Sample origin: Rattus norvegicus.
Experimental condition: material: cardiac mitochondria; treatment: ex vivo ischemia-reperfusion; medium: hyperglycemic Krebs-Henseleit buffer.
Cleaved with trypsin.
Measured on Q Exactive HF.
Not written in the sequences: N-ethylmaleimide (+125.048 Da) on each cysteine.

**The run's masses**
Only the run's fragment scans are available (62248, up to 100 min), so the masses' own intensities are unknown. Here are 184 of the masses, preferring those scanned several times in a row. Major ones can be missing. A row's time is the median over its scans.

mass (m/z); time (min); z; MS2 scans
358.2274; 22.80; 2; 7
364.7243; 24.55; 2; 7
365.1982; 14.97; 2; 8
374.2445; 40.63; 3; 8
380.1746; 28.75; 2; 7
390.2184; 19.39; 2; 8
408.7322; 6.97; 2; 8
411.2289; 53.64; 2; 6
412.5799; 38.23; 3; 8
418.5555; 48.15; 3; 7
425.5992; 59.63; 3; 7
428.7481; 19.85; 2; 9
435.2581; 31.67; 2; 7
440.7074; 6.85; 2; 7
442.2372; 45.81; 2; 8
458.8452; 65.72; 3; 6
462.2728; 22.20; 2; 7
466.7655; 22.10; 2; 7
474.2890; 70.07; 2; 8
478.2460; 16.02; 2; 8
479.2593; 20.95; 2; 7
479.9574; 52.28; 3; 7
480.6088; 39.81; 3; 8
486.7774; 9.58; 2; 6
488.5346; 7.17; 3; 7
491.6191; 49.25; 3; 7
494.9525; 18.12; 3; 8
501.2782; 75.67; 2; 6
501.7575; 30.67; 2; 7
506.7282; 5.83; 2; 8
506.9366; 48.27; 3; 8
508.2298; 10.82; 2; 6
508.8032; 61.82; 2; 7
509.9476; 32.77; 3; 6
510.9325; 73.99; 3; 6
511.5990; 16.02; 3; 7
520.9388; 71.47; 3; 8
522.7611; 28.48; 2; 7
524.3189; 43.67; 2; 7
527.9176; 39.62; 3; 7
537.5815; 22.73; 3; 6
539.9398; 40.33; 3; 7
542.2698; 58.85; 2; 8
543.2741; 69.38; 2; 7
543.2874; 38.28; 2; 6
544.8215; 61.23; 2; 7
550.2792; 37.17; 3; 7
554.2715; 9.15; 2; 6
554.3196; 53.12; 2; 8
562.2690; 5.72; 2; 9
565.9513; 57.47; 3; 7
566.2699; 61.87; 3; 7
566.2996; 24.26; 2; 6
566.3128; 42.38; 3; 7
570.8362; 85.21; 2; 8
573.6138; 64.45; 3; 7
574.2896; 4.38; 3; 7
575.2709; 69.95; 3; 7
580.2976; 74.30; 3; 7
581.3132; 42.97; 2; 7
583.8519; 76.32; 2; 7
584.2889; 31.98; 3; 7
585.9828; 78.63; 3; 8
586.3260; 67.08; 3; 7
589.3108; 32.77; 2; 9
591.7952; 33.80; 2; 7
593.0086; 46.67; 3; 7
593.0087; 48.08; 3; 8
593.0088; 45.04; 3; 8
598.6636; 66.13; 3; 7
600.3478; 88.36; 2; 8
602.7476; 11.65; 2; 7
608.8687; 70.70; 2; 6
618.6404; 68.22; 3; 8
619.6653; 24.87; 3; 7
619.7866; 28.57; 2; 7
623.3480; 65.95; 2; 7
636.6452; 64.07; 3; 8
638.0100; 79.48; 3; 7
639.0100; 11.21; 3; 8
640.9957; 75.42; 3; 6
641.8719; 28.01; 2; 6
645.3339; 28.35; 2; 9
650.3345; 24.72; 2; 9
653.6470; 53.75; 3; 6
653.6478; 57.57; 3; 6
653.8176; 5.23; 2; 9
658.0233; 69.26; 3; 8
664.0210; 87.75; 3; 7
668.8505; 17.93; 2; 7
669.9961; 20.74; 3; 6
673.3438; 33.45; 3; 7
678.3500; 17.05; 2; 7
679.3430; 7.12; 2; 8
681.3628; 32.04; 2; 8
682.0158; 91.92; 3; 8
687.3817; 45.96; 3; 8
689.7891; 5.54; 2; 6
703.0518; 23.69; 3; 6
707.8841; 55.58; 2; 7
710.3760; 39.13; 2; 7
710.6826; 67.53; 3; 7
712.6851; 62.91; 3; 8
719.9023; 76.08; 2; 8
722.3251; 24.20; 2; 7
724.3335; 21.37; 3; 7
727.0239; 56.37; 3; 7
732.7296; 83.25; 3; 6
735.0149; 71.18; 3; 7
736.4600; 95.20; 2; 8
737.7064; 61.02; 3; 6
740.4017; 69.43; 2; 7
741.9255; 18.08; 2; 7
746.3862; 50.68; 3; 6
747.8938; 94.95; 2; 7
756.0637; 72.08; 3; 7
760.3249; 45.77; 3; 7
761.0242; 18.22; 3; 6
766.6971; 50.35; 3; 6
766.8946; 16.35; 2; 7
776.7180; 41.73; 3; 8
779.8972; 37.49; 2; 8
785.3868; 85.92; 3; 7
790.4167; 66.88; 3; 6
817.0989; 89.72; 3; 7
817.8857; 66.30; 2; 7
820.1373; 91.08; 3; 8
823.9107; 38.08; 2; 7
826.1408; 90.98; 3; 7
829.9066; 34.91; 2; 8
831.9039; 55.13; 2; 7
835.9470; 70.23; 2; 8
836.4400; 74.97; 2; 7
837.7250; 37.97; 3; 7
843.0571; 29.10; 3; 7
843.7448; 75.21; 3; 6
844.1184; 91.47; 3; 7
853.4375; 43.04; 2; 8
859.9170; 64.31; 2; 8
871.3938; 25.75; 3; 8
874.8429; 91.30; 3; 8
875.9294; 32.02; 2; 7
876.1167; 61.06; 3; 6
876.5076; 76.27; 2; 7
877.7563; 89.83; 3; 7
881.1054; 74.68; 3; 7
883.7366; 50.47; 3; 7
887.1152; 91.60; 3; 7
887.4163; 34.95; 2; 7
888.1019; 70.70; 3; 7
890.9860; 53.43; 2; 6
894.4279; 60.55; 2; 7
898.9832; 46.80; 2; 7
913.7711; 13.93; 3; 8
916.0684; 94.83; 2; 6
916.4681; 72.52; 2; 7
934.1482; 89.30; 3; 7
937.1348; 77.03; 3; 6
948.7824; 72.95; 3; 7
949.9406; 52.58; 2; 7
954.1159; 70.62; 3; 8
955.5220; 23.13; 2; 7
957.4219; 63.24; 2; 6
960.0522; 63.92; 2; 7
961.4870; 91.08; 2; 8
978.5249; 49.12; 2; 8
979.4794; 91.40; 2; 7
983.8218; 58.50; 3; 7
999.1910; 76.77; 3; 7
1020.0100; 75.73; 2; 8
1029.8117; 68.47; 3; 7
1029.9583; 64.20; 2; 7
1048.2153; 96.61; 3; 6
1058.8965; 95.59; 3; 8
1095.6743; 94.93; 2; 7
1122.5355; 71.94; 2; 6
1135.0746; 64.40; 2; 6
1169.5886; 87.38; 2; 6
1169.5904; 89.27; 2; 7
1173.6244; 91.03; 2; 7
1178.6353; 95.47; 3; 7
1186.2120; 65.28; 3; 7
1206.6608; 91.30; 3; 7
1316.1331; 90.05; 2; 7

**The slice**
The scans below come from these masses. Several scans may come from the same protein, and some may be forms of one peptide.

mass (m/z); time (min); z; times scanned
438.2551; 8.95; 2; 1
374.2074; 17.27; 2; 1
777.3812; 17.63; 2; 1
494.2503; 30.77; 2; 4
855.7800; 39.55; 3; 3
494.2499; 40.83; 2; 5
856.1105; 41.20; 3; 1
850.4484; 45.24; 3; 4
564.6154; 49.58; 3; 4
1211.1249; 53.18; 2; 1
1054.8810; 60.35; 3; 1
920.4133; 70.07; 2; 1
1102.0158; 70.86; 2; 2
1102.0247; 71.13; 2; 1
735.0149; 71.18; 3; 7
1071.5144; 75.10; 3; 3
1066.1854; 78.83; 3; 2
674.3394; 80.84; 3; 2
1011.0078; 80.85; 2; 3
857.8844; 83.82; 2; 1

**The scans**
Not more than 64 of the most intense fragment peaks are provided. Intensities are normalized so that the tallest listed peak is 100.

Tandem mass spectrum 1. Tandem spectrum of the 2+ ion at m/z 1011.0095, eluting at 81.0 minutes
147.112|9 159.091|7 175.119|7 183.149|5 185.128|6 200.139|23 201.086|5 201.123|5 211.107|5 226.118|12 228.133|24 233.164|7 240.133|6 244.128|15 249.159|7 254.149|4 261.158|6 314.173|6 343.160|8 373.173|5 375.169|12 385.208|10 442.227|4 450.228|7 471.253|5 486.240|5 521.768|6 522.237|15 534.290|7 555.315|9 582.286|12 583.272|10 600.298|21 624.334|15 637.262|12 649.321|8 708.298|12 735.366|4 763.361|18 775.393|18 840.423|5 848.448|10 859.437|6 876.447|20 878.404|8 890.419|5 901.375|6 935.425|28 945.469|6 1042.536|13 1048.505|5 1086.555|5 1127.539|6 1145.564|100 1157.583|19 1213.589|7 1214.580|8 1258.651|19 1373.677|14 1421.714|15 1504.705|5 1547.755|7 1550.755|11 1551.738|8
Explained peaks: y1 (147.112), y2 (375.169), y3 (522.237), y4 (637.262), y5 (708.298), y7 (878.404), y8 (935.425), y9 (1048.505), y10 (1145.564), y11 (1258.651), y12 (1421.714), y13 (1550.755), b2 (228.133), b3 (343.160), b4 (471.253), b5 (600.298), b6 (763.361), b7 (876.447), y10-H2O (1127.539), y16-NH3^2 (945.469), b2-NH3 (211.107), b5-H2O (582.286), b5-NH3 (583.272), a2 (200.139), a6 (735.366), a7 (848.448), int. LA (185.128), int. DK (244.128), int. DKE (373.173), int. KEYL (534.290)
Top candidate: NLDKEYLPIGGLADFCK (0.99)
Source protein: Aspartate aminotransferase, mitochondrial (Got2, P00507)

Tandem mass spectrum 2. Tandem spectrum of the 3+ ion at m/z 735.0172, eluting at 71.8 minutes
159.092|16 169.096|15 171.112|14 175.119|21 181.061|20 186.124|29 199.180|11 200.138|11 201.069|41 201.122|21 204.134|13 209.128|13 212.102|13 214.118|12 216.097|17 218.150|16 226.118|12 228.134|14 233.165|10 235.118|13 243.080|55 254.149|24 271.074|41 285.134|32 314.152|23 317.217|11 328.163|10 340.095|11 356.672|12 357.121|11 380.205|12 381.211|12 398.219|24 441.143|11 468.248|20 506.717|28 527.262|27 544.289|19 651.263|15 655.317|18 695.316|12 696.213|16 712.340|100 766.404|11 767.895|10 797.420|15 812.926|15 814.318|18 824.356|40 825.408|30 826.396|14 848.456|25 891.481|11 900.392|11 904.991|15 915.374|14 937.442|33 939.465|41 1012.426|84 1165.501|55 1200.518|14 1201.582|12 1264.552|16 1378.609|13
Explained peaks: y2 (218.150), y3 (381.211), y4 (468.248), y6 (824.356), y7 (937.442), y8 (1165.501), y9 (1264.552), y10 (1378.609), b2 (285.134), b3 (398.219), b4 (527.262), b5 (655.317), b5^2 (328.163), b6 (712.340), b6^2 (356.672), b8 (939.465), y2-H2O (200.138), y2-NH3 (201.122), b3-H2O (380.205), b6-NH3 (695.316)
Top candidate: HFIEQGINVCLCQSYAK (0.99)
Source protein: Aspartate aminotransferase, mitochondrial (Got2, P00507)

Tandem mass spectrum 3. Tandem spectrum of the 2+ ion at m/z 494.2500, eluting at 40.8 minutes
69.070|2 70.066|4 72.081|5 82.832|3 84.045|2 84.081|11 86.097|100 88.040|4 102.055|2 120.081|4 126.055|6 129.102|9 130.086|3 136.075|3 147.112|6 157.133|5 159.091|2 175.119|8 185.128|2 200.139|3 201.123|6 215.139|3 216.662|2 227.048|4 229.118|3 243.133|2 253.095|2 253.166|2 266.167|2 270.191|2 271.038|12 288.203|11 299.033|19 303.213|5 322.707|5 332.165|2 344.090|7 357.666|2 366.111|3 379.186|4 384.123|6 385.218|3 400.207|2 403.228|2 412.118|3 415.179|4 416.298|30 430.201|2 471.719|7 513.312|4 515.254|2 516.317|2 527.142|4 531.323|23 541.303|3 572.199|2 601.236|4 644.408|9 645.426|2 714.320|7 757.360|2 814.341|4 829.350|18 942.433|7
Explained peaks: y1 (147.112), y2 (303.213), y3 (416.298), y4 (531.323), y4^2 (266.167), y5 (644.408), y5^2 (322.707), b2 (344.090), b4 (572.199), y1-H2O (129.102), y1-NH3 (130.086), y4-H2O (513.312), int. DI-CO (201.123), int. DI (229.118), int. IR (270.191), int. DIR (385.218), immonium K-NH3 (84.081), immonium L/I (86.097), immonium D (88.040)
Top candidate: CDIDIRK (0.99)
Source protein: Actin, alpha cardiac muscle 1 (Actc1, P68035) (or a close relative)

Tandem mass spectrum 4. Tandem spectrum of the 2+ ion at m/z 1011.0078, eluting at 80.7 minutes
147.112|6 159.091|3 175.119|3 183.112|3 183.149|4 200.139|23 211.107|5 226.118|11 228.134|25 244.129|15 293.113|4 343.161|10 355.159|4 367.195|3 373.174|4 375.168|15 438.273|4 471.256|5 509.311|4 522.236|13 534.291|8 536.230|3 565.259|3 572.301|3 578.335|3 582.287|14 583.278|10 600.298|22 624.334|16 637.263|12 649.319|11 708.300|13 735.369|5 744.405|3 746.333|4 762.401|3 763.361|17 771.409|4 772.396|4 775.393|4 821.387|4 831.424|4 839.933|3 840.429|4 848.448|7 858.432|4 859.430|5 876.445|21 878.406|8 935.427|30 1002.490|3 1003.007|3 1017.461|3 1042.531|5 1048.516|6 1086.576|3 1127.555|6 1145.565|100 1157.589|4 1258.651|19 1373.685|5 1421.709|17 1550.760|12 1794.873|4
The same precursor as scan 1 and at about the same time. The peaks in common include that scan's y5, y7, y8, y9, y10, y11, y12 and y13.
Explained peaks: y1 (147.112), y2 (375.168), y3 (522.236), y4 (637.263), y5 (708.300), y6 (821.387), y7 (878.406), y8 (935.427), y9 (1048.516), y10 (1145.565), y11 (1258.651), y12 (1421.709), y13 (1550.760), y14^2 (839.933), b2 (228.134), b3 (343.161), b4 (471.256), b5 (600.298), b6 (763.361), b7 (876.445), b9 (1086.576), b10^2 (572.301), y10-H2O (1127.555), y14-NH3^2 (831.424), b2-NH3 (211.107), b5-H2O (582.287), b5-NH3 (583.278), b6-NH3 (746.333), b7-H2O (858.432), a2 (200.139), a6 (735.369), a7 (848.448), precursor-NH3^2 (1002.490), int. DK (244.129), int. EY (293.113), int. DKE-H2O (355.159), int. DKE (373.174), int. PIGGL (438.273), int. PIGGLA (509.311), int. KEYL (534.291), y14^2 isotope (840.429)
Top candidate: NLDKEYLPIGGLADFCK (0.99)
Source protein: Aspartate aminotransferase, mitochondrial (Got2, P00507)

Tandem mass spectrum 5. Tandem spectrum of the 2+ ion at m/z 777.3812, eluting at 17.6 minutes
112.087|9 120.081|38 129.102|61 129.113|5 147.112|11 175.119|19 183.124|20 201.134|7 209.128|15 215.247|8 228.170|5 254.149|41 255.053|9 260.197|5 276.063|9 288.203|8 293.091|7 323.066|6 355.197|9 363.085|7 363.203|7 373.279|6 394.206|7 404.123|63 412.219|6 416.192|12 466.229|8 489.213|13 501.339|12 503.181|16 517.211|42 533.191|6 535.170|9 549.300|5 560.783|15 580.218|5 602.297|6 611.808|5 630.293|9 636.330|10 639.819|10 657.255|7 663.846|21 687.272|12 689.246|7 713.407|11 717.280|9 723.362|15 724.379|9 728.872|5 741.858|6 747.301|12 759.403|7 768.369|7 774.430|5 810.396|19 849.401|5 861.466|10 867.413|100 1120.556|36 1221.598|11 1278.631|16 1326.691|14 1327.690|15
Explained peaks: y1 (147.112), y11 (1120.556), y11^2 (560.783), y12 (1221.598), y13 (1278.631), y13^2 (639.819), y1-H2O (129.102), y12-H2O^2 (602.297), precursor-H2O^2 (768.369)
Top candidate: KM[Oxidation]GTSGTTQPETATK (0.30)
Source protein: APC regulator of WNT signaling pathway 2 (Apc2, A0ABK0LAD0), if the peptide is right

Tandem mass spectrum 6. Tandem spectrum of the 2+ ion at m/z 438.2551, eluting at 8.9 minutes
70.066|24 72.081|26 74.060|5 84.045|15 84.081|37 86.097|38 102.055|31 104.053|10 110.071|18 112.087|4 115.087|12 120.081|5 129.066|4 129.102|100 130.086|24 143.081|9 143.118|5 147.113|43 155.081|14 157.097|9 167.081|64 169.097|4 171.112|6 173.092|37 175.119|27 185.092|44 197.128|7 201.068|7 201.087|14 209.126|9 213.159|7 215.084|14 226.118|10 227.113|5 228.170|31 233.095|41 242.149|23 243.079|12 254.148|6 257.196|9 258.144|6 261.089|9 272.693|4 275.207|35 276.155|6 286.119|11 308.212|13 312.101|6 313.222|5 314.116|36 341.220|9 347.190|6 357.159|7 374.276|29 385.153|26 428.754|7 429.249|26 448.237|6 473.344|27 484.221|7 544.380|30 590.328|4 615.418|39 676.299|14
Explained peaks: y1 (147.113), y2 (275.207), y3 (374.276), y4 (473.344), y5 (544.380), y5^2 (272.693), y6 (615.418), y6^2 (308.212), b2 (261.089), y1-H2O (129.102), y1-NH3 (130.086), y2-H2O (257.196), b2-H2O (243.079), b3-H2O (314.116), b4-H2O (385.153), b5-H2O (484.221), a1 (102.055), a2 (233.095), precursor-H2O^2 (429.249), int. AAV (242.149), int. AAVV (341.220), immonium V (72.081), immonium E-H2O (84.045), immonium K-NH3 (84.081), immonium M (104.053)
Top candidate: EMAAVVKK (0.99)
Source protein: Aspartate aminotransferase, mitochondrial (Got2, P00507)

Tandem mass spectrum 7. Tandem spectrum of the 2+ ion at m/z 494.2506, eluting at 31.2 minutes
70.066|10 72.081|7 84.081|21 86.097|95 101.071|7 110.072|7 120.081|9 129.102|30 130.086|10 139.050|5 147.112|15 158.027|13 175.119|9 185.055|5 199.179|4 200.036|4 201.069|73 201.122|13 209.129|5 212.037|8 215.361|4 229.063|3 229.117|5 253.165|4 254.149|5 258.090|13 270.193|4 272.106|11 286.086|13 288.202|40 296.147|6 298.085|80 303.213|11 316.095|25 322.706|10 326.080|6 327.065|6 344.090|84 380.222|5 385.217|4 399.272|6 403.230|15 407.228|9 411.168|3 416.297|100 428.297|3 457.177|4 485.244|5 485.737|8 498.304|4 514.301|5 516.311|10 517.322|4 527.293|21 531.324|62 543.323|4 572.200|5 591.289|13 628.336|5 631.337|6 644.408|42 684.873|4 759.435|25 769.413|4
The same precursor as scan 3, but 10 min earlier. Recurring here: that scan's b2, b4, y1, y2, y3, y4, y5 and y5^2.
Explained peaks: y1 (147.112), y2 (303.213), y3 (416.297), y4 (531.324), y5 (644.408), y5^2 (322.706), y6 (759.435), y6^2 (380.222), b2 (344.090), b3 (457.177), b4 (572.200), y1-H2O (129.102), y1-NH3 (130.086), y3-NH3 (399.272), y4-NH3 (514.301), b2-H2O (326.080), a1 (201.069), a2 (316.095), precursor-H2O^2 (485.244), precursor-NH3^2 (485.737), int. DI-CO (201.122), int. DI (229.117), int. IR (270.193), int. DIR (385.217), int. IDIR (498.304), immonium K-NH3 (84.081), immonium L/I (86.097)
Top candidate: CDIDIRK (0.99)
Source protein: Actin, alpha cardiac muscle 1 (Actc1, P68035) (or a close relative)

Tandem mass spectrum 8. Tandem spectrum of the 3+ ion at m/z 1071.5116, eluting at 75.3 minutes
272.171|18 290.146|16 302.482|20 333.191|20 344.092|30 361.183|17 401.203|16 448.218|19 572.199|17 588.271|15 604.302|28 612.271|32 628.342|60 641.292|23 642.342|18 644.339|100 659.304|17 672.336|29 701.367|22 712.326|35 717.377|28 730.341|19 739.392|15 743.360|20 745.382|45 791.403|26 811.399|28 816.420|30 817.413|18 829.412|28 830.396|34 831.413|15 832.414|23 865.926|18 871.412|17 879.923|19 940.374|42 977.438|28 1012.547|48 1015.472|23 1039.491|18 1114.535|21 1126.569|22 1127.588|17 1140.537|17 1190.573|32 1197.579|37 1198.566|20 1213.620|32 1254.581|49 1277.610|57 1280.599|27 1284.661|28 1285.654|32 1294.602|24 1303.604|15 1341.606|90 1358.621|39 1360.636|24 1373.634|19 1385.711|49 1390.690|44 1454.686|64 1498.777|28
Explained peaks: y2 (290.146), y3 (361.183), y6 (628.342), y7 (791.403), y9 (1039.491), y10 (1140.537), y12 (1254.581), y13 (1341.606), y14 (1454.686), b2 (344.092), b4 (572.199), b9 (1197.579), b10 (1360.636), b13^2 (830.396), b14^2 (879.923), y12-CH4SO (1190.573), y13-CH4SO (1277.610), y14-CH4SO (1390.690), b14-NH3^2 (871.412)
Top candidate: CDIDIRKDLYANNVLSGGTTM[Oxidation]YPGIADR (0.99)
Source protein: Actin, alpha cardiac muscle 1 (Actc1, P68035) (or a close relative)
Probably mixed in: VVDSLQLTASNPVATPVDWK (2+, m/z 1070.57): y2 (333.191), b4 (401.203), y3 (448.218), b6 (642.342), y5 (644.339), y7 (816.420), y9 (1012.547), y11 (1213.620), y12 (1284.661), y13 (1385.711)

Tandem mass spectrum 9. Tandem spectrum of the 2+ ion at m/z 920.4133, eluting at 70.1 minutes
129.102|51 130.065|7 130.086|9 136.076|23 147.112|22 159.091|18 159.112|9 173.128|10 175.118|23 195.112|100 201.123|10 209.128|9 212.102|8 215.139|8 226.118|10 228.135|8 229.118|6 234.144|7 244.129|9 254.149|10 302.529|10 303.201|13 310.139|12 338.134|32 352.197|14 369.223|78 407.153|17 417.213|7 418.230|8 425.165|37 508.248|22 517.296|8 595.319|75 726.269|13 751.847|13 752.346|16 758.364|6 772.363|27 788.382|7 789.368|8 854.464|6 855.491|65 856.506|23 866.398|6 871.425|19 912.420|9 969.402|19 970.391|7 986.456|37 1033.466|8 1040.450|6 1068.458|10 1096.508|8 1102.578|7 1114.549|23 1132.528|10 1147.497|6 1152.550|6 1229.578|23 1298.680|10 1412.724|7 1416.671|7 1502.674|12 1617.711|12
Explained peaks: none
Top candidate: none found

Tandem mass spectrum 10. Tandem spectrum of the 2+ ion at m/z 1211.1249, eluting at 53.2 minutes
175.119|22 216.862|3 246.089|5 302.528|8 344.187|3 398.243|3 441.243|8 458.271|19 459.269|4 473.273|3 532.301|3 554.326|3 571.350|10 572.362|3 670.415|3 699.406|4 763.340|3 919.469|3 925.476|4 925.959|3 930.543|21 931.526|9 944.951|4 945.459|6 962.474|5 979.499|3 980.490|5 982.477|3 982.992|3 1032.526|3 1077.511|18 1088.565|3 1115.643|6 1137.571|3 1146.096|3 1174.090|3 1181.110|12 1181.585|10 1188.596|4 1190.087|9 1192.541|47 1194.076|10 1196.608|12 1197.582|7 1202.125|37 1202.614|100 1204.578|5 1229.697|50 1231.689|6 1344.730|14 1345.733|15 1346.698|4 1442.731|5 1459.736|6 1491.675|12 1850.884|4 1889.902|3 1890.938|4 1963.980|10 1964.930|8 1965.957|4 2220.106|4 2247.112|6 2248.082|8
Explained peaks: y1 (175.119), y4 (458.271), y5 (571.350), y6 (670.415), y8 (930.543), y10 (1115.643), y11 (1229.697), y12 (1344.730), y13 (1459.736), y16^2 (925.476), y20^2 (1088.565), b2 (246.089), b9 (962.474), b10 (1077.511), b11 (1192.541), b14 (1491.675), b17 (1850.884), b17^2 (925.959), b18 (1963.980), b18^2 (982.477), b21 (2247.112), y3-NH3 (344.187), y4-NH3 (441.243), y5-NH3 (554.326), y13-NH3 (1442.731), b9-NH3 (945.459), precursor-H2O^2 (1202.125), precursor-NH3^2 (1202.614), int. PYVL (473.273), y12 isotope (1345.733)
Top candidate: MNLGVGAYRDDNGKPYVLPSVR (0.99)
Source protein: Aspartate aminotransferase, mitochondrial (Got2, P00507)

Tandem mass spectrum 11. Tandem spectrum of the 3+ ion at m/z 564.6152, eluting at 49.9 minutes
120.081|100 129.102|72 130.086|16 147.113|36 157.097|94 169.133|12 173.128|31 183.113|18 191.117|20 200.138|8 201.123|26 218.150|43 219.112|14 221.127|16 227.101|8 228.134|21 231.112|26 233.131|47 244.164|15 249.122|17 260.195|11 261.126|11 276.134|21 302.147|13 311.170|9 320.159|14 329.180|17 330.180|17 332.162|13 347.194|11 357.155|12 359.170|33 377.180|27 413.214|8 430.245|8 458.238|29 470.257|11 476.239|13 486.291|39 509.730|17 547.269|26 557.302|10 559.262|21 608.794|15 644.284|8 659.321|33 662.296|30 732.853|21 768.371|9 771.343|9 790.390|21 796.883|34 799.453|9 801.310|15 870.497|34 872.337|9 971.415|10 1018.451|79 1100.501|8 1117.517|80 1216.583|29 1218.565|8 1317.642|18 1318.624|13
Explained peaks: y1 (147.113), y2 (218.150), y3 (347.194), y4 (476.239), y5 (547.269), y6 (662.296), y7 (790.390), y8 (1018.451), y8^2 (509.730), y9 (1117.517), y9^2 (559.262), y11 (1317.642), y11^2 (659.321), y12^2 (732.853), y13^2 (768.371), y14^2 (796.883), b2 (157.097), b3 (228.134), b11 (1216.583), b11^2 (608.794), y1-NH3 (130.086), y2-NH3 (201.123), y3-H2O (329.180), y6-H2O (644.284), y9-NH3 (1100.501), b5-H2O (458.238), b6-H2O (557.302), a2 (129.102), a3 (200.138), int. AF-CO (191.117), int. AF (219.112), int. FT-CO (221.127), int. FT-H2O (231.112), int. FT (249.122), int. GAF (276.134), int. AFT-H2O (302.147), int. AFT (320.159), int. GAFT (377.180), immonium F (120.081)
Top candidate: VGAFTVVCKDAEEAK (0.99)
Source protein: Aspartate aminotransferase, mitochondrial (Got2, P00507)

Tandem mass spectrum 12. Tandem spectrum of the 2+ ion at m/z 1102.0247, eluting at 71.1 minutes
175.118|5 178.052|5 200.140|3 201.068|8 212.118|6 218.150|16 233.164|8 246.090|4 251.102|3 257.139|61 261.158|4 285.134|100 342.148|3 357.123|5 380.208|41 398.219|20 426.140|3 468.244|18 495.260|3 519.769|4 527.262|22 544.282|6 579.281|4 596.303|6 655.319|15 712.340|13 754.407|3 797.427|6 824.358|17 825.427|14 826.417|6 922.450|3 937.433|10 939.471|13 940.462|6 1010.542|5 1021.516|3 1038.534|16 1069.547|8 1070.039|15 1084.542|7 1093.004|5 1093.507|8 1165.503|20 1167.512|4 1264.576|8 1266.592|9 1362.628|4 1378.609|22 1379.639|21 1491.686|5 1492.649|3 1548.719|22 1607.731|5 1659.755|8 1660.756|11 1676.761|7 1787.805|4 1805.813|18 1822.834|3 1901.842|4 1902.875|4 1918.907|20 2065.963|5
Same neutral mass as scan 2, at another charge. Shared peaks include that scan's b8, y2, y4, y6, y7, y8, y9 and y10.
Explained peaks: y2 (218.150), y4 (468.244), y5 (596.303), y6 (824.358), y7 (937.433), y8 (1165.503), y9 (1264.576), y10 (1378.609), y11 (1491.686), y12 (1548.719), y13 (1676.761), y14 (1805.813), y15 (1918.907), y16 (2065.963), b2 (285.134), b3 (398.219), b4 (527.262), b5 (655.319), b6 (712.340), b7 (825.427), b8 (939.471), b9 (1038.534), b9^2 (519.769), b10 (1266.592), b12 (1607.731), b14 (1822.834), y2-H2O (200.140), y5-NH3 (579.281), y13-NH3 (1659.755), y14-H2O (1787.805), b3-H2O (380.208), b8-NH3 (922.450), b9-NH3 (1021.516), a2 (257.139), a7 (797.427), a9 (1010.542), precursor-H2O^2 (1093.004), precursor-NH3^2 (1093.507), int. FI-CO (233.164), int. SY (251.102), int. FI (261.158), int. CL (342.148), int. CQ (357.123), y13-NH3 isotope (1660.756)
Top candidate: HFIEQGINVCLCQSYAK (0.99)
Source protein: Aspartate aminotransferase, mitochondrial (Got2, P00507)

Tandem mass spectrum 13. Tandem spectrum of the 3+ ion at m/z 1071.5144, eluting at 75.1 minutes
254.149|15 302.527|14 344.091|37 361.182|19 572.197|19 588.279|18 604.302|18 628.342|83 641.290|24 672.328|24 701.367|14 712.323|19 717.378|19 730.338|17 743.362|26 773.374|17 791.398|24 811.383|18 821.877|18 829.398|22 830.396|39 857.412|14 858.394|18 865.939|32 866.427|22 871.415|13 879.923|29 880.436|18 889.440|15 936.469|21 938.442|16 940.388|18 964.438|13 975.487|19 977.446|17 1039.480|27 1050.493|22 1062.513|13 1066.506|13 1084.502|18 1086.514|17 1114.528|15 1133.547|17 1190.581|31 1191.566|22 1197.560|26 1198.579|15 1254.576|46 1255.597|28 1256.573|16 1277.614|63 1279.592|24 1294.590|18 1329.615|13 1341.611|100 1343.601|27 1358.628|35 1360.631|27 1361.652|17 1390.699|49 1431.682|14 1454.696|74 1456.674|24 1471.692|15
Same precursor as scan 8 and at about the same time. The peaks in common include scan 8's b14^2, y3, y6, y7, y9, y12, y13 and y14.
Explained peaks: y3 (361.182), y6 (628.342), y7 (791.398), y8 (938.442), y9 (1039.480), y11 (1197.560), y12 (1254.576), y13 (1341.611), y14 (1454.696), b2 (344.091), b4 (572.197), b8 (1084.502), b10 (1360.631), b11 (1431.682), b12^2 (773.374), b13^2 (830.396), b14^2 (879.923), b15^2 (936.469), y9-CH4SO (975.487), y12-CH4SO (1190.581), y13-CH4SO (1277.614), y14-CH4SO (1390.699), b8-H2O (1066.506), b10-NH3^2 (672.328), b13-NH3^2 (821.877), b14-NH3^2 (871.415), b24-NH3^2 (1361.652)
Top candidate: CDIDIRKDLYANNVLSGGTTM[Oxidation]YPGIADR (0.99)
Source protein: Actin, alpha cardiac muscle 1 (Actc1, P68035) (or a close relative)

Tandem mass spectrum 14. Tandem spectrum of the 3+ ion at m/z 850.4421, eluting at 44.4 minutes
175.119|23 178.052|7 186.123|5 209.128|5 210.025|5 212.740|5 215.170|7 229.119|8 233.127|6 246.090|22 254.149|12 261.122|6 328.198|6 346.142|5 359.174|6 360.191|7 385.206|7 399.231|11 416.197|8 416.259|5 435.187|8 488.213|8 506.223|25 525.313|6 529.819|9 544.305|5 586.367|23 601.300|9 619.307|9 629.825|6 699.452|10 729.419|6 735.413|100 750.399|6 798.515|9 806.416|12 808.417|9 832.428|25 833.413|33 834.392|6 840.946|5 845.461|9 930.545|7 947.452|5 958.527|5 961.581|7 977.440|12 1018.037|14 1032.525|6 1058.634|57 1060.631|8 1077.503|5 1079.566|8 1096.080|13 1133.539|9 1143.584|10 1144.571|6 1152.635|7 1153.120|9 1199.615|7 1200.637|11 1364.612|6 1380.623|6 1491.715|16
Against scan 10, this peptide measures about 128.07 Da heavier. The peaks in common include that scan's b2 and b10. Moved by the same mass: that scan's y8 to 1058.634 (y9 here).
Explained peaks: y5 (586.367), y6 (699.452), y7 (798.515), y8 (961.581), y9 (1058.634), y9^2 (529.819), y18^2 (1018.037), y20^2 (1096.080), y21^2 (1152.635), b2 (246.090), b3 (359.174), b4 (416.197), b10 (1077.503), b14 (1491.715), y22-H2O^2 (1200.637), int. PYV (360.191)
Top candidate: MNLGVGAYRDDNGKPYVLPSVRK (0.90)
Source protein: Aspartate aminotransferase, mitochondrial (Got2, P00507)

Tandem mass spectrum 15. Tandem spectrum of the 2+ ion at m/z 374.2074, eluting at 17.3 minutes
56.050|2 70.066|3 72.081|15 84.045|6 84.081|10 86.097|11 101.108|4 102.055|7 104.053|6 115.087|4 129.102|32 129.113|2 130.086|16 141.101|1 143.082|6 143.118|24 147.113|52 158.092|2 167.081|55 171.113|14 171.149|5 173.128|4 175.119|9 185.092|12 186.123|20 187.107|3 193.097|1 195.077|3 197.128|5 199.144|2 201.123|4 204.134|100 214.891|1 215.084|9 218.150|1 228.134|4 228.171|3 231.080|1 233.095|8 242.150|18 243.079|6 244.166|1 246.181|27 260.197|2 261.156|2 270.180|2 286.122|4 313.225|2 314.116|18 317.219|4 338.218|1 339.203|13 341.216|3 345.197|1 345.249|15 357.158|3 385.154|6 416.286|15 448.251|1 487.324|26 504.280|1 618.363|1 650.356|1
Compared with scan 6, this peptide measures about 128.10 Da lighter. The peaks in common include that scan's y1. Moved by the same mass, divided by the ion's charge: that scan's y3 to 246.181 (y2 here), y4 to 345.249 (y3 here), y5 to 416.286 (y4 here), y6 to 487.324 (y5 here), y6^2 to 244.166 (y5^2 here).
Explained peaks: y1 (147.113), y2 (246.181), y3 (345.249), y4 (416.286), y5 (487.324), y5^2 (244.166), y6 (618.363), y1-H2O (129.102), y1-NH3 (130.086), y2-H2O (228.171), b2-H2O (243.079), b3-H2O (314.116), b4-H2O (385.154), a1 (102.055), a2 (233.095), int. AAV (242.150), int. AVV (270.180), int. AAVV (341.216), immonium V (72.081), immonium E-H2O (84.045), immonium K-NH3 (84.081), immonium K (101.108), immonium M (104.053)
Top candidate: EMAAVVK (0.99)
Source protein: Aspartate aminotransferase, mitochondrial (Got2, P00507)

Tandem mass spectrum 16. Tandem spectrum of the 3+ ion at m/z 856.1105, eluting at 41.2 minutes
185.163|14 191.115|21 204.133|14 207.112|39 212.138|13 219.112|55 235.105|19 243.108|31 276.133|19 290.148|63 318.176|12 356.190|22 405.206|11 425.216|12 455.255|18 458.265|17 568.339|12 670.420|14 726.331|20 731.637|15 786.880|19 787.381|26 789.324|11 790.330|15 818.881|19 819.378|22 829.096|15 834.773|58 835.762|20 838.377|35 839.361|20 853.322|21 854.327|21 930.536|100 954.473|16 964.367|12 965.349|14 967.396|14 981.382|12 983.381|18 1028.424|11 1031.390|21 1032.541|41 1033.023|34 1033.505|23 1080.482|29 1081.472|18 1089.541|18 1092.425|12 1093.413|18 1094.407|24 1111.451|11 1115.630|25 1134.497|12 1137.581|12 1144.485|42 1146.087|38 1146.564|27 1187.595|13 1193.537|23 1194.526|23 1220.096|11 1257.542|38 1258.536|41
Against scan 10, the neutral mass is about 145.07 Da heavier. Recurring here: that scan's y4, y6, y8 and y10.
Explained peaks: y4 (458.265), y6 (670.420), y8 (930.536), y10 (1115.630), y17^2 (954.473), y19^2 (1032.541), y21^2 (1146.087), b2 (276.133), b13^2 (726.331), b15^2 (818.881), y21-NH3^2 (1137.581), b2-CH4SO (212.138), b10-NH3 (1089.541), b22-H2O^2 (1187.595), precursor-CH4SO^3 (834.773), b15^2 isotope (819.378)
Top candidate: KM[Oxidation]NLGVGAYRDDN[Deamidated]GKPYVLPSVR (0.55)
Source protein: Aspartate aminotransferase, mitochondrial (Got2, P00507), if the peptide is right

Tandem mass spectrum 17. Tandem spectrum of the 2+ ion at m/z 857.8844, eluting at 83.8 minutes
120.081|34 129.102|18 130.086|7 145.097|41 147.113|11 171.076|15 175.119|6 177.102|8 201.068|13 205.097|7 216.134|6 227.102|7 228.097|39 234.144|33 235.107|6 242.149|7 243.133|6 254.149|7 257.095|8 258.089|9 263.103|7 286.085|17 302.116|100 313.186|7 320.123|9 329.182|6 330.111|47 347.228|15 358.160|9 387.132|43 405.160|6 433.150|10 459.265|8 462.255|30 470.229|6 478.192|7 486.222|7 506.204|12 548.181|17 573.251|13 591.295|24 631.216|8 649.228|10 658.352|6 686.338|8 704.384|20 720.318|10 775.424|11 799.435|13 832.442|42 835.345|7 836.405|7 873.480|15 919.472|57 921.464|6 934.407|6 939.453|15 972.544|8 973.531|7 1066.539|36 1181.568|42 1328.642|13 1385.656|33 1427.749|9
Explained peaks: y1 (147.113), y2 (234.144), y3 (347.228), y4 (462.255), y5 (591.295), y6 (704.384), y7 (775.424), y8 (832.442), y9 (919.472), y10 (1066.539), y11 (1181.568), y12 (1328.642), y13 (1385.656), b2 (330.111), b3 (387.132), b5 (649.228), y1-H2O (129.102), y1-NH3 (130.086), y2-H2O (216.134), b5-H2O (631.216), a2 (302.116), int. GF-CO (177.102), int. GF (205.097), int. FS (235.107), int. GAL (242.149), int. LE (243.133), int. CG-CO (258.089), int. FD (263.103), int. CG (286.085), int. GFD (320.123), int. SGAL (329.182), int. LED (358.160), int. CGF (433.150), int. CGFD (548.181), immonium F (120.081)
Top candidate: TCGFDFSGALEDISK (0.99)
Source protein: Aspartate aminotransferase, mitochondrial (Got2, P00507)

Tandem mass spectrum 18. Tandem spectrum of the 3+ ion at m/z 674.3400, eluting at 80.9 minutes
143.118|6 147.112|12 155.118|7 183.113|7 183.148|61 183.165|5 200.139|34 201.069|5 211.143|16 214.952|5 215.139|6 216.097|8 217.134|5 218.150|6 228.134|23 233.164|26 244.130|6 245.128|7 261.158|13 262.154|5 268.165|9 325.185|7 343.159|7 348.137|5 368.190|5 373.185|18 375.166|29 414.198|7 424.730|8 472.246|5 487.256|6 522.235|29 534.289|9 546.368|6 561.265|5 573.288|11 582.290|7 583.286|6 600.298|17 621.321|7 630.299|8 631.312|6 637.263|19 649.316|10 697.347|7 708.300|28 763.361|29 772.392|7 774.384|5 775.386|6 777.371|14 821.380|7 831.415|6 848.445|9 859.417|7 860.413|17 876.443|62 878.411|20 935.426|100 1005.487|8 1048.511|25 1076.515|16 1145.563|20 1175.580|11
The same neutral mass as scan 4, at another charge and at about the same time. Shared peaks include that scan's y3, y4, y5, y6, y7, y8, y9 and y10.
Explained peaks: y1 (147.112), y2 (375.166), y3 (522.235), y4 (637.263), y5 (708.300), y6 (821.380), y7 (878.411), y8 (935.426), y9 (1048.511), y10 (1145.563), y10^2 (573.288), b2 (228.134), b3 (343.159), b5 (600.298), b6 (763.361), b7 (876.443), b8^2 (487.256), y14-NH3^2 (831.415), b5-H2O (582.290), b7-NH3 (859.417), a2 (200.139), a7 (848.445), int. LP-CO (183.148), int. LP (211.143), int. DK (244.130), int. PIG (268.165), int. PIGG (325.185), int. KEYL (534.289)
Top candidate: NLDKEYLPIGGLADFCK (0.99)
Source protein: Aspartate aminotransferase, mitochondrial (Got2, P00507)
Probably mixed in: FLSQPFQVAEVFTGHMGK (3+, m/z 675.01): b2 (261.158), y6 (630.299), y7 (777.371), y10 (1076.515), y11 (1175.580)

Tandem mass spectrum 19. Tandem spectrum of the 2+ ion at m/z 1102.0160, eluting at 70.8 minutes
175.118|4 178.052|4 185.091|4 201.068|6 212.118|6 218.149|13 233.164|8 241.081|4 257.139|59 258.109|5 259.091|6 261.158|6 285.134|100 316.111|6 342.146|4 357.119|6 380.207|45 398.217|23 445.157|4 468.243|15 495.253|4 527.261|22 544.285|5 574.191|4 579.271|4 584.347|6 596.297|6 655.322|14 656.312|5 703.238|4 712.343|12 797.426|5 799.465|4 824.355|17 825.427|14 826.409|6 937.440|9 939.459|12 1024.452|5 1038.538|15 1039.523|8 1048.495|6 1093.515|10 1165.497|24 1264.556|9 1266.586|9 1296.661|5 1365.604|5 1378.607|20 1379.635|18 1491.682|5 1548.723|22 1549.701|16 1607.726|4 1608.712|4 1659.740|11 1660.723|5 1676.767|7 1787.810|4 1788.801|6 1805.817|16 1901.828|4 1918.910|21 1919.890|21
Same neutral mass as scan 2, at another charge. Recurring here: scan 2's b8, y2, y4, y6, y7, y8, y9 and y10.
Explained peaks: y2 (218.149), y4 (468.243), y5 (596.297), y6 (824.355), y7 (937.440), y8 (1165.497), y9 (1264.556), y10 (1378.607), y11 (1491.682), y12 (1548.723), y13 (1676.767), y14 (1805.817), y15 (1918.910), b2 (285.134), b3 (398.217), b4 (527.261), b5 (655.322), b6 (712.343), b7 (825.427), b8 (939.459), b9 (1038.538), b10 (1266.586), b12 (1607.726), y5-NH3 (579.271), y13-NH3 (1659.740), y14-H2O (1787.810), y14-NH3 (1788.801), b3-H2O (380.207), a2 (257.139), a7 (797.426), precursor-NH3^2 (1093.515), int. FI-CO (233.164), int. EQ (258.109), int. FI (261.158), int. CL (342.146), int. CQ (357.119)
Top candidate: HFIEQGINVCLCQSYAK (0.99)
Source protein: Aspartate aminotransferase, mitochondrial (Got2, P00507)

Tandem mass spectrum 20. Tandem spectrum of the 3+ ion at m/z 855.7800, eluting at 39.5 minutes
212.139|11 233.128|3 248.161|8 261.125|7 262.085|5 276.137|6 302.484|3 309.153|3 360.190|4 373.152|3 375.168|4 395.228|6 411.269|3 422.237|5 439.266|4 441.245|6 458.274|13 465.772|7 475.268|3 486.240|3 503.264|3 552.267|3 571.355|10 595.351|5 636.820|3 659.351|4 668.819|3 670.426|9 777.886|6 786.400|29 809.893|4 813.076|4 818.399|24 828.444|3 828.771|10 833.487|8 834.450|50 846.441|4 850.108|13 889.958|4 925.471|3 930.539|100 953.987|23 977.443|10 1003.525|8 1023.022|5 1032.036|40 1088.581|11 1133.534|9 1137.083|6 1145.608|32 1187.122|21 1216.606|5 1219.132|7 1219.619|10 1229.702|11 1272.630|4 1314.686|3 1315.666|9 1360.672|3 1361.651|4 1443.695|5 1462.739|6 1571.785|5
Compared with scan 10, the neutral mass is about 144.08 Da heavier. Recurring here: that scan's y4, y5, y6, y8, y11, y16^2 and y20^2.
Explained peaks: y4 (458.274), y5 (571.355), y6 (670.426), y7 (833.487), y8 (930.539), y8^2 (465.772), y11 (1229.702), y15^2 (889.958), y16^2 (925.471), y17^2 (953.987), y18^2 (1003.525), y19^2 (1032.036), y20^2 (1088.581), y21^2 (1145.608), y22^2 (1219.132), y22^3 (813.076), b2 (276.137), b4 (503.264), b6 (659.351), b12^2 (668.819), b15^2 (818.399), y4-NH3 (441.245), y19-H2O^2 (1023.022), y21-NH3^2 (1137.083), y22-CH4SO^2 (1187.122), b2-CH4SO (212.139), b3-NH3 (373.152), b4-CH4SO (439.266), b4-NH3 (486.240), b6-CH4SO (595.351), b12-CH4SO (1272.630), b14-CH4SO (1443.695), b15-CH4SO (1571.785), b15-NH3^2 (809.893), a4 (475.268), precursor-CH4SO^3 (834.450), precursor-NH3^3 (850.108), int. PY-CO (233.128), int. PY (261.125), int. M[Oxidation]N (262.085), int. PYV (360.190), int. M[Oxidation]NL (375.168)
Top candidate: KM[Oxidation]NLGVGAYRDDNGKPYVLPSVR (0.99)
Source protein: Aspartate aminotransferase, mitochondrial (Got2, P00507)

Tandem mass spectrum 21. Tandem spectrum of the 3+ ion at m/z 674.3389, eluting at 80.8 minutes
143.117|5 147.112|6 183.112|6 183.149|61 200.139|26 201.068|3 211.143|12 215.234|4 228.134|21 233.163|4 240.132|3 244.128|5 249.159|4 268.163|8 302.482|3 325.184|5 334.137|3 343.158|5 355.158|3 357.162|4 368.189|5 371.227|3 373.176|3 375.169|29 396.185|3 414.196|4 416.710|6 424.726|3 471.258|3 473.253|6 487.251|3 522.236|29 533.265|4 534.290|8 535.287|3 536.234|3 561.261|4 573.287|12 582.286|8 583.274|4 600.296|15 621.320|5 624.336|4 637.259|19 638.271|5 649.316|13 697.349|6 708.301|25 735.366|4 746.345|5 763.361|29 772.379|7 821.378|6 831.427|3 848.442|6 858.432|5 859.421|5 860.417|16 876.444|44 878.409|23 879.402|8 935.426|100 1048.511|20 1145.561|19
Same precursor as scan 18 and at about the same time. Shared peaks include scan 18's y4, y5, y6, y7, y8, y9, y10 and y10^2.
Explained peaks: y1 (147.112), y2 (375.169), y3 (522.236), y4 (637.259), y5 (708.301), y6 (821.378), y7 (878.409), y8 (935.426), y9 (1048.511), y10 (1145.561), y10^2 (573.287), b2 (228.134), b3 (343.158), b4 (471.258), b5 (600.296), b6 (763.361), b7 (876.444), b8^2 (487.251), y11-NH3^2 (621.320), b5-H2O (582.286), b5-NH3 (583.274), b6-H2O^2 (373.176), b7-H2O (858.432), b7-NH3 (859.421), a2 (200.139), a6 (735.366), int. LP-CO (183.149), int. LP (211.143), int. DK (244.128), int. PIG (268.163), int. PIGG (325.184), int. ADF (334.137), int. KEYL (534.290), int. DKEY (536.234)
Top candidate: NLDKEYLPIGGLADFCK (0.99)
Source protein: Aspartate aminotransferase, mitochondrial (Got2, P00507)

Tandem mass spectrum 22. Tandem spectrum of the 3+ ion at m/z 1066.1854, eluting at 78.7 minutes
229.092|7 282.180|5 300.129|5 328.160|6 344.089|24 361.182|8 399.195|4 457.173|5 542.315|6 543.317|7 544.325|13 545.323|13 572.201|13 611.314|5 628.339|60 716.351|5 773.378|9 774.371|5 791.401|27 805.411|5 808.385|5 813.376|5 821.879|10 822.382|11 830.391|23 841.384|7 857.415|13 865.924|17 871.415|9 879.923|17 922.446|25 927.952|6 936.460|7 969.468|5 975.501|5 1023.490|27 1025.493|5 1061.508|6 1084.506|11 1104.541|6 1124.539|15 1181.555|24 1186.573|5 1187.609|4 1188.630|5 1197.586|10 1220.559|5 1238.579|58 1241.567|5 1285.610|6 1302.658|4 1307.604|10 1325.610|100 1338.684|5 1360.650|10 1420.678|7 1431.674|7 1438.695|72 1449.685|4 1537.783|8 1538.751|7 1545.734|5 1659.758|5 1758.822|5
Compared with scan 8, the neutral mass is about 15.98 Da lighter. Shared peaks include that scan's b4, b9, b10, b13^2, b14^2, y3, y6 and y7. Moved by the same mass: scan 8's y9 to 1023.490, y10 to 1124.539, y12 to 1238.579, y13 to 1325.610, y14 to 1438.695.
Explained peaks: y3 (361.182), y6 (628.339), y7 (791.401), y8 (922.446), y9 (1023.490), y10 (1124.539), y11 (1181.555), y12 (1238.579), y13 (1325.610), y14 (1438.695), b2 (344.089), b3 (457.173), b4 (572.201), b6 (841.384), b7 (969.468), b8 (1084.506), b9 (1197.586), b10 (1360.650), b11 (1431.674), b11^2 (716.351), b12 (1545.734), b12^2 (773.378), b13 (1659.758), b13^2 (830.391), b14^2 (879.923), b15^2 (936.460), y6-NH3 (611.314), y7-NH3 (774.371), y12-H2O (1220.559), y13-H2O (1307.604), y14-H2O (1420.678), b13-NH3^2 (821.879), b14-NH3^2 (871.415), b15-NH3^2 (927.952), int. NN (229.092), int. ANN (300.129), int. NNV (328.160), int. ANNV (399.195), b13-NH3^2 isotope (822.382)
Top candidate: CDIDIRKDLYANNVLSGGTTMYPGIADR (0.99)
Source protein: Actin, alpha cardiac muscle 1 (Actc1, P68035) (or a close relative)

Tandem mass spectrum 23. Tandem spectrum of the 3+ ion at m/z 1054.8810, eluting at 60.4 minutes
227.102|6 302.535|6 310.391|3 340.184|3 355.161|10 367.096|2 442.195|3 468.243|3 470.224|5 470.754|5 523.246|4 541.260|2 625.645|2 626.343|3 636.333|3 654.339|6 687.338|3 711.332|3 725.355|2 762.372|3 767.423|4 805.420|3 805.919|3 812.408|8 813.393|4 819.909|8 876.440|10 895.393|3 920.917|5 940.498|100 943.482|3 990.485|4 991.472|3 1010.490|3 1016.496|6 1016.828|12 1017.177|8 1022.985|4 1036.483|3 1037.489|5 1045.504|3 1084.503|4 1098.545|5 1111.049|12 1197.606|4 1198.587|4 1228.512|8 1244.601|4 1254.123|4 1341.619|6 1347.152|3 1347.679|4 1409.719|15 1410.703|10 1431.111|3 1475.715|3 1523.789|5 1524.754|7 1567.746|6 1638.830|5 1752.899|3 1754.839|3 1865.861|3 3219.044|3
Explained peaks: y5 (687.338), y7 (940.498), y7^2 (470.754), y12 (1409.719), y13^2 (762.372), y18^2 (1084.503), y20^2 (1197.606), y21^2 (1254.123), y23^2 (1347.152), y25^2 (1475.715), y26^3 (1016.496), b3 (340.184), b4 (468.243), b6 (654.339), b7 (767.423), b15^2 (876.440), b20^2 (1111.049), y8-H2O (1037.489), b6-H2O (636.333), a6 (626.343), int. PE (227.102), int. PEQ (355.161), int. PTGVD (470.224), int. PEQSV (541.260), y26^3 isotope (1016.828)
Top candidate: IPEQSVLLLHACAHNPTGVDPRPEQWK via the M+2 peak (0.90)
Source protein: Aspartate aminotransferase, mitochondrial (Got2, P00507)

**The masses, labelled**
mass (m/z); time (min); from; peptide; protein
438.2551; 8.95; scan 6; EMAAVVKK; Got2
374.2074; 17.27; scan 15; EMAAVVK; Got2
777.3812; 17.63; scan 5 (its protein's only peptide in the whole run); KM[Oxidation]GTSGTTQPETATK (only a guess); Apc2, if the peptide is right (rests on one peptide)
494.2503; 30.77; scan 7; CDIDIRK; Actc1 (or a close relative)
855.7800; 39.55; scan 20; KM[Oxidation]NLGVGAYRDDNGKPYVLPSVR; Got2
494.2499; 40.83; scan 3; CDIDIRK; Actc1 (or a close relative)
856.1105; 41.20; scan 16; KM[Oxidation]NLGVGAYRDDN[Deamidated]GKPYVLPSVR (uncertain); Got2, if the peptide is right
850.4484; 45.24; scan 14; MNLGVGAYRDDNGKPYVLPSVRK; Got2
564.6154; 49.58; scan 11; VGAFTVVCKDAEEAK; Got2
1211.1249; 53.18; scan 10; MNLGVGAYRDDNGKPYVLPSVR; Got2
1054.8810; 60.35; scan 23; IPEQSVLLLHACAHNPTGVDPRPEQWK via the M+2 peak; Got2
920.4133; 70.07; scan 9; unknown; -
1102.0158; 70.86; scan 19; HFIEQGINVCLCQSYAK; Got2
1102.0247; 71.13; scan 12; HFIEQGINVCLCQSYAK; Got2
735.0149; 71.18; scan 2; HFIEQGINVCLCQSYAK; Got2
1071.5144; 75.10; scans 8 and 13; CDIDIRKDLYANNVLSGGTTM[Oxidation]YPGIADR; Actc1 (or a close relative)
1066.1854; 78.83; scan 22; CDIDIRKDLYANNVLSGGTTMYPGIADR; Actc1 (or a close relative)
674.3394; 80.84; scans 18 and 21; NLDKEYLPIGGLADFCK; Got2
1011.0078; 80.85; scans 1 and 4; NLDKEYLPIGGLADFCK; Got2
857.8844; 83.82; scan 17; TCGFDFSGALEDISK; Got2

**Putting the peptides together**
- Scans 1, 2, 4, 6, 10, 11, 12, 14, 15, 17, 18, 19, 20, 21 and 23: 10 peptides of Aspartate aminotransferase, mitochondrial (Got2, P00507). These scans cover residues 59-82, 91-107, 186-235, 263-279 and 288-302 of its 430 residues. Scan 16 may belong here too.
- Scans 3, 7, 8, 13 and 22: 2 peptides of Actin, alpha cardiac muscle 1 (Actc1, P68035). These scans cover residues 287-314 of its 377 residues. Each could also come from a close relative.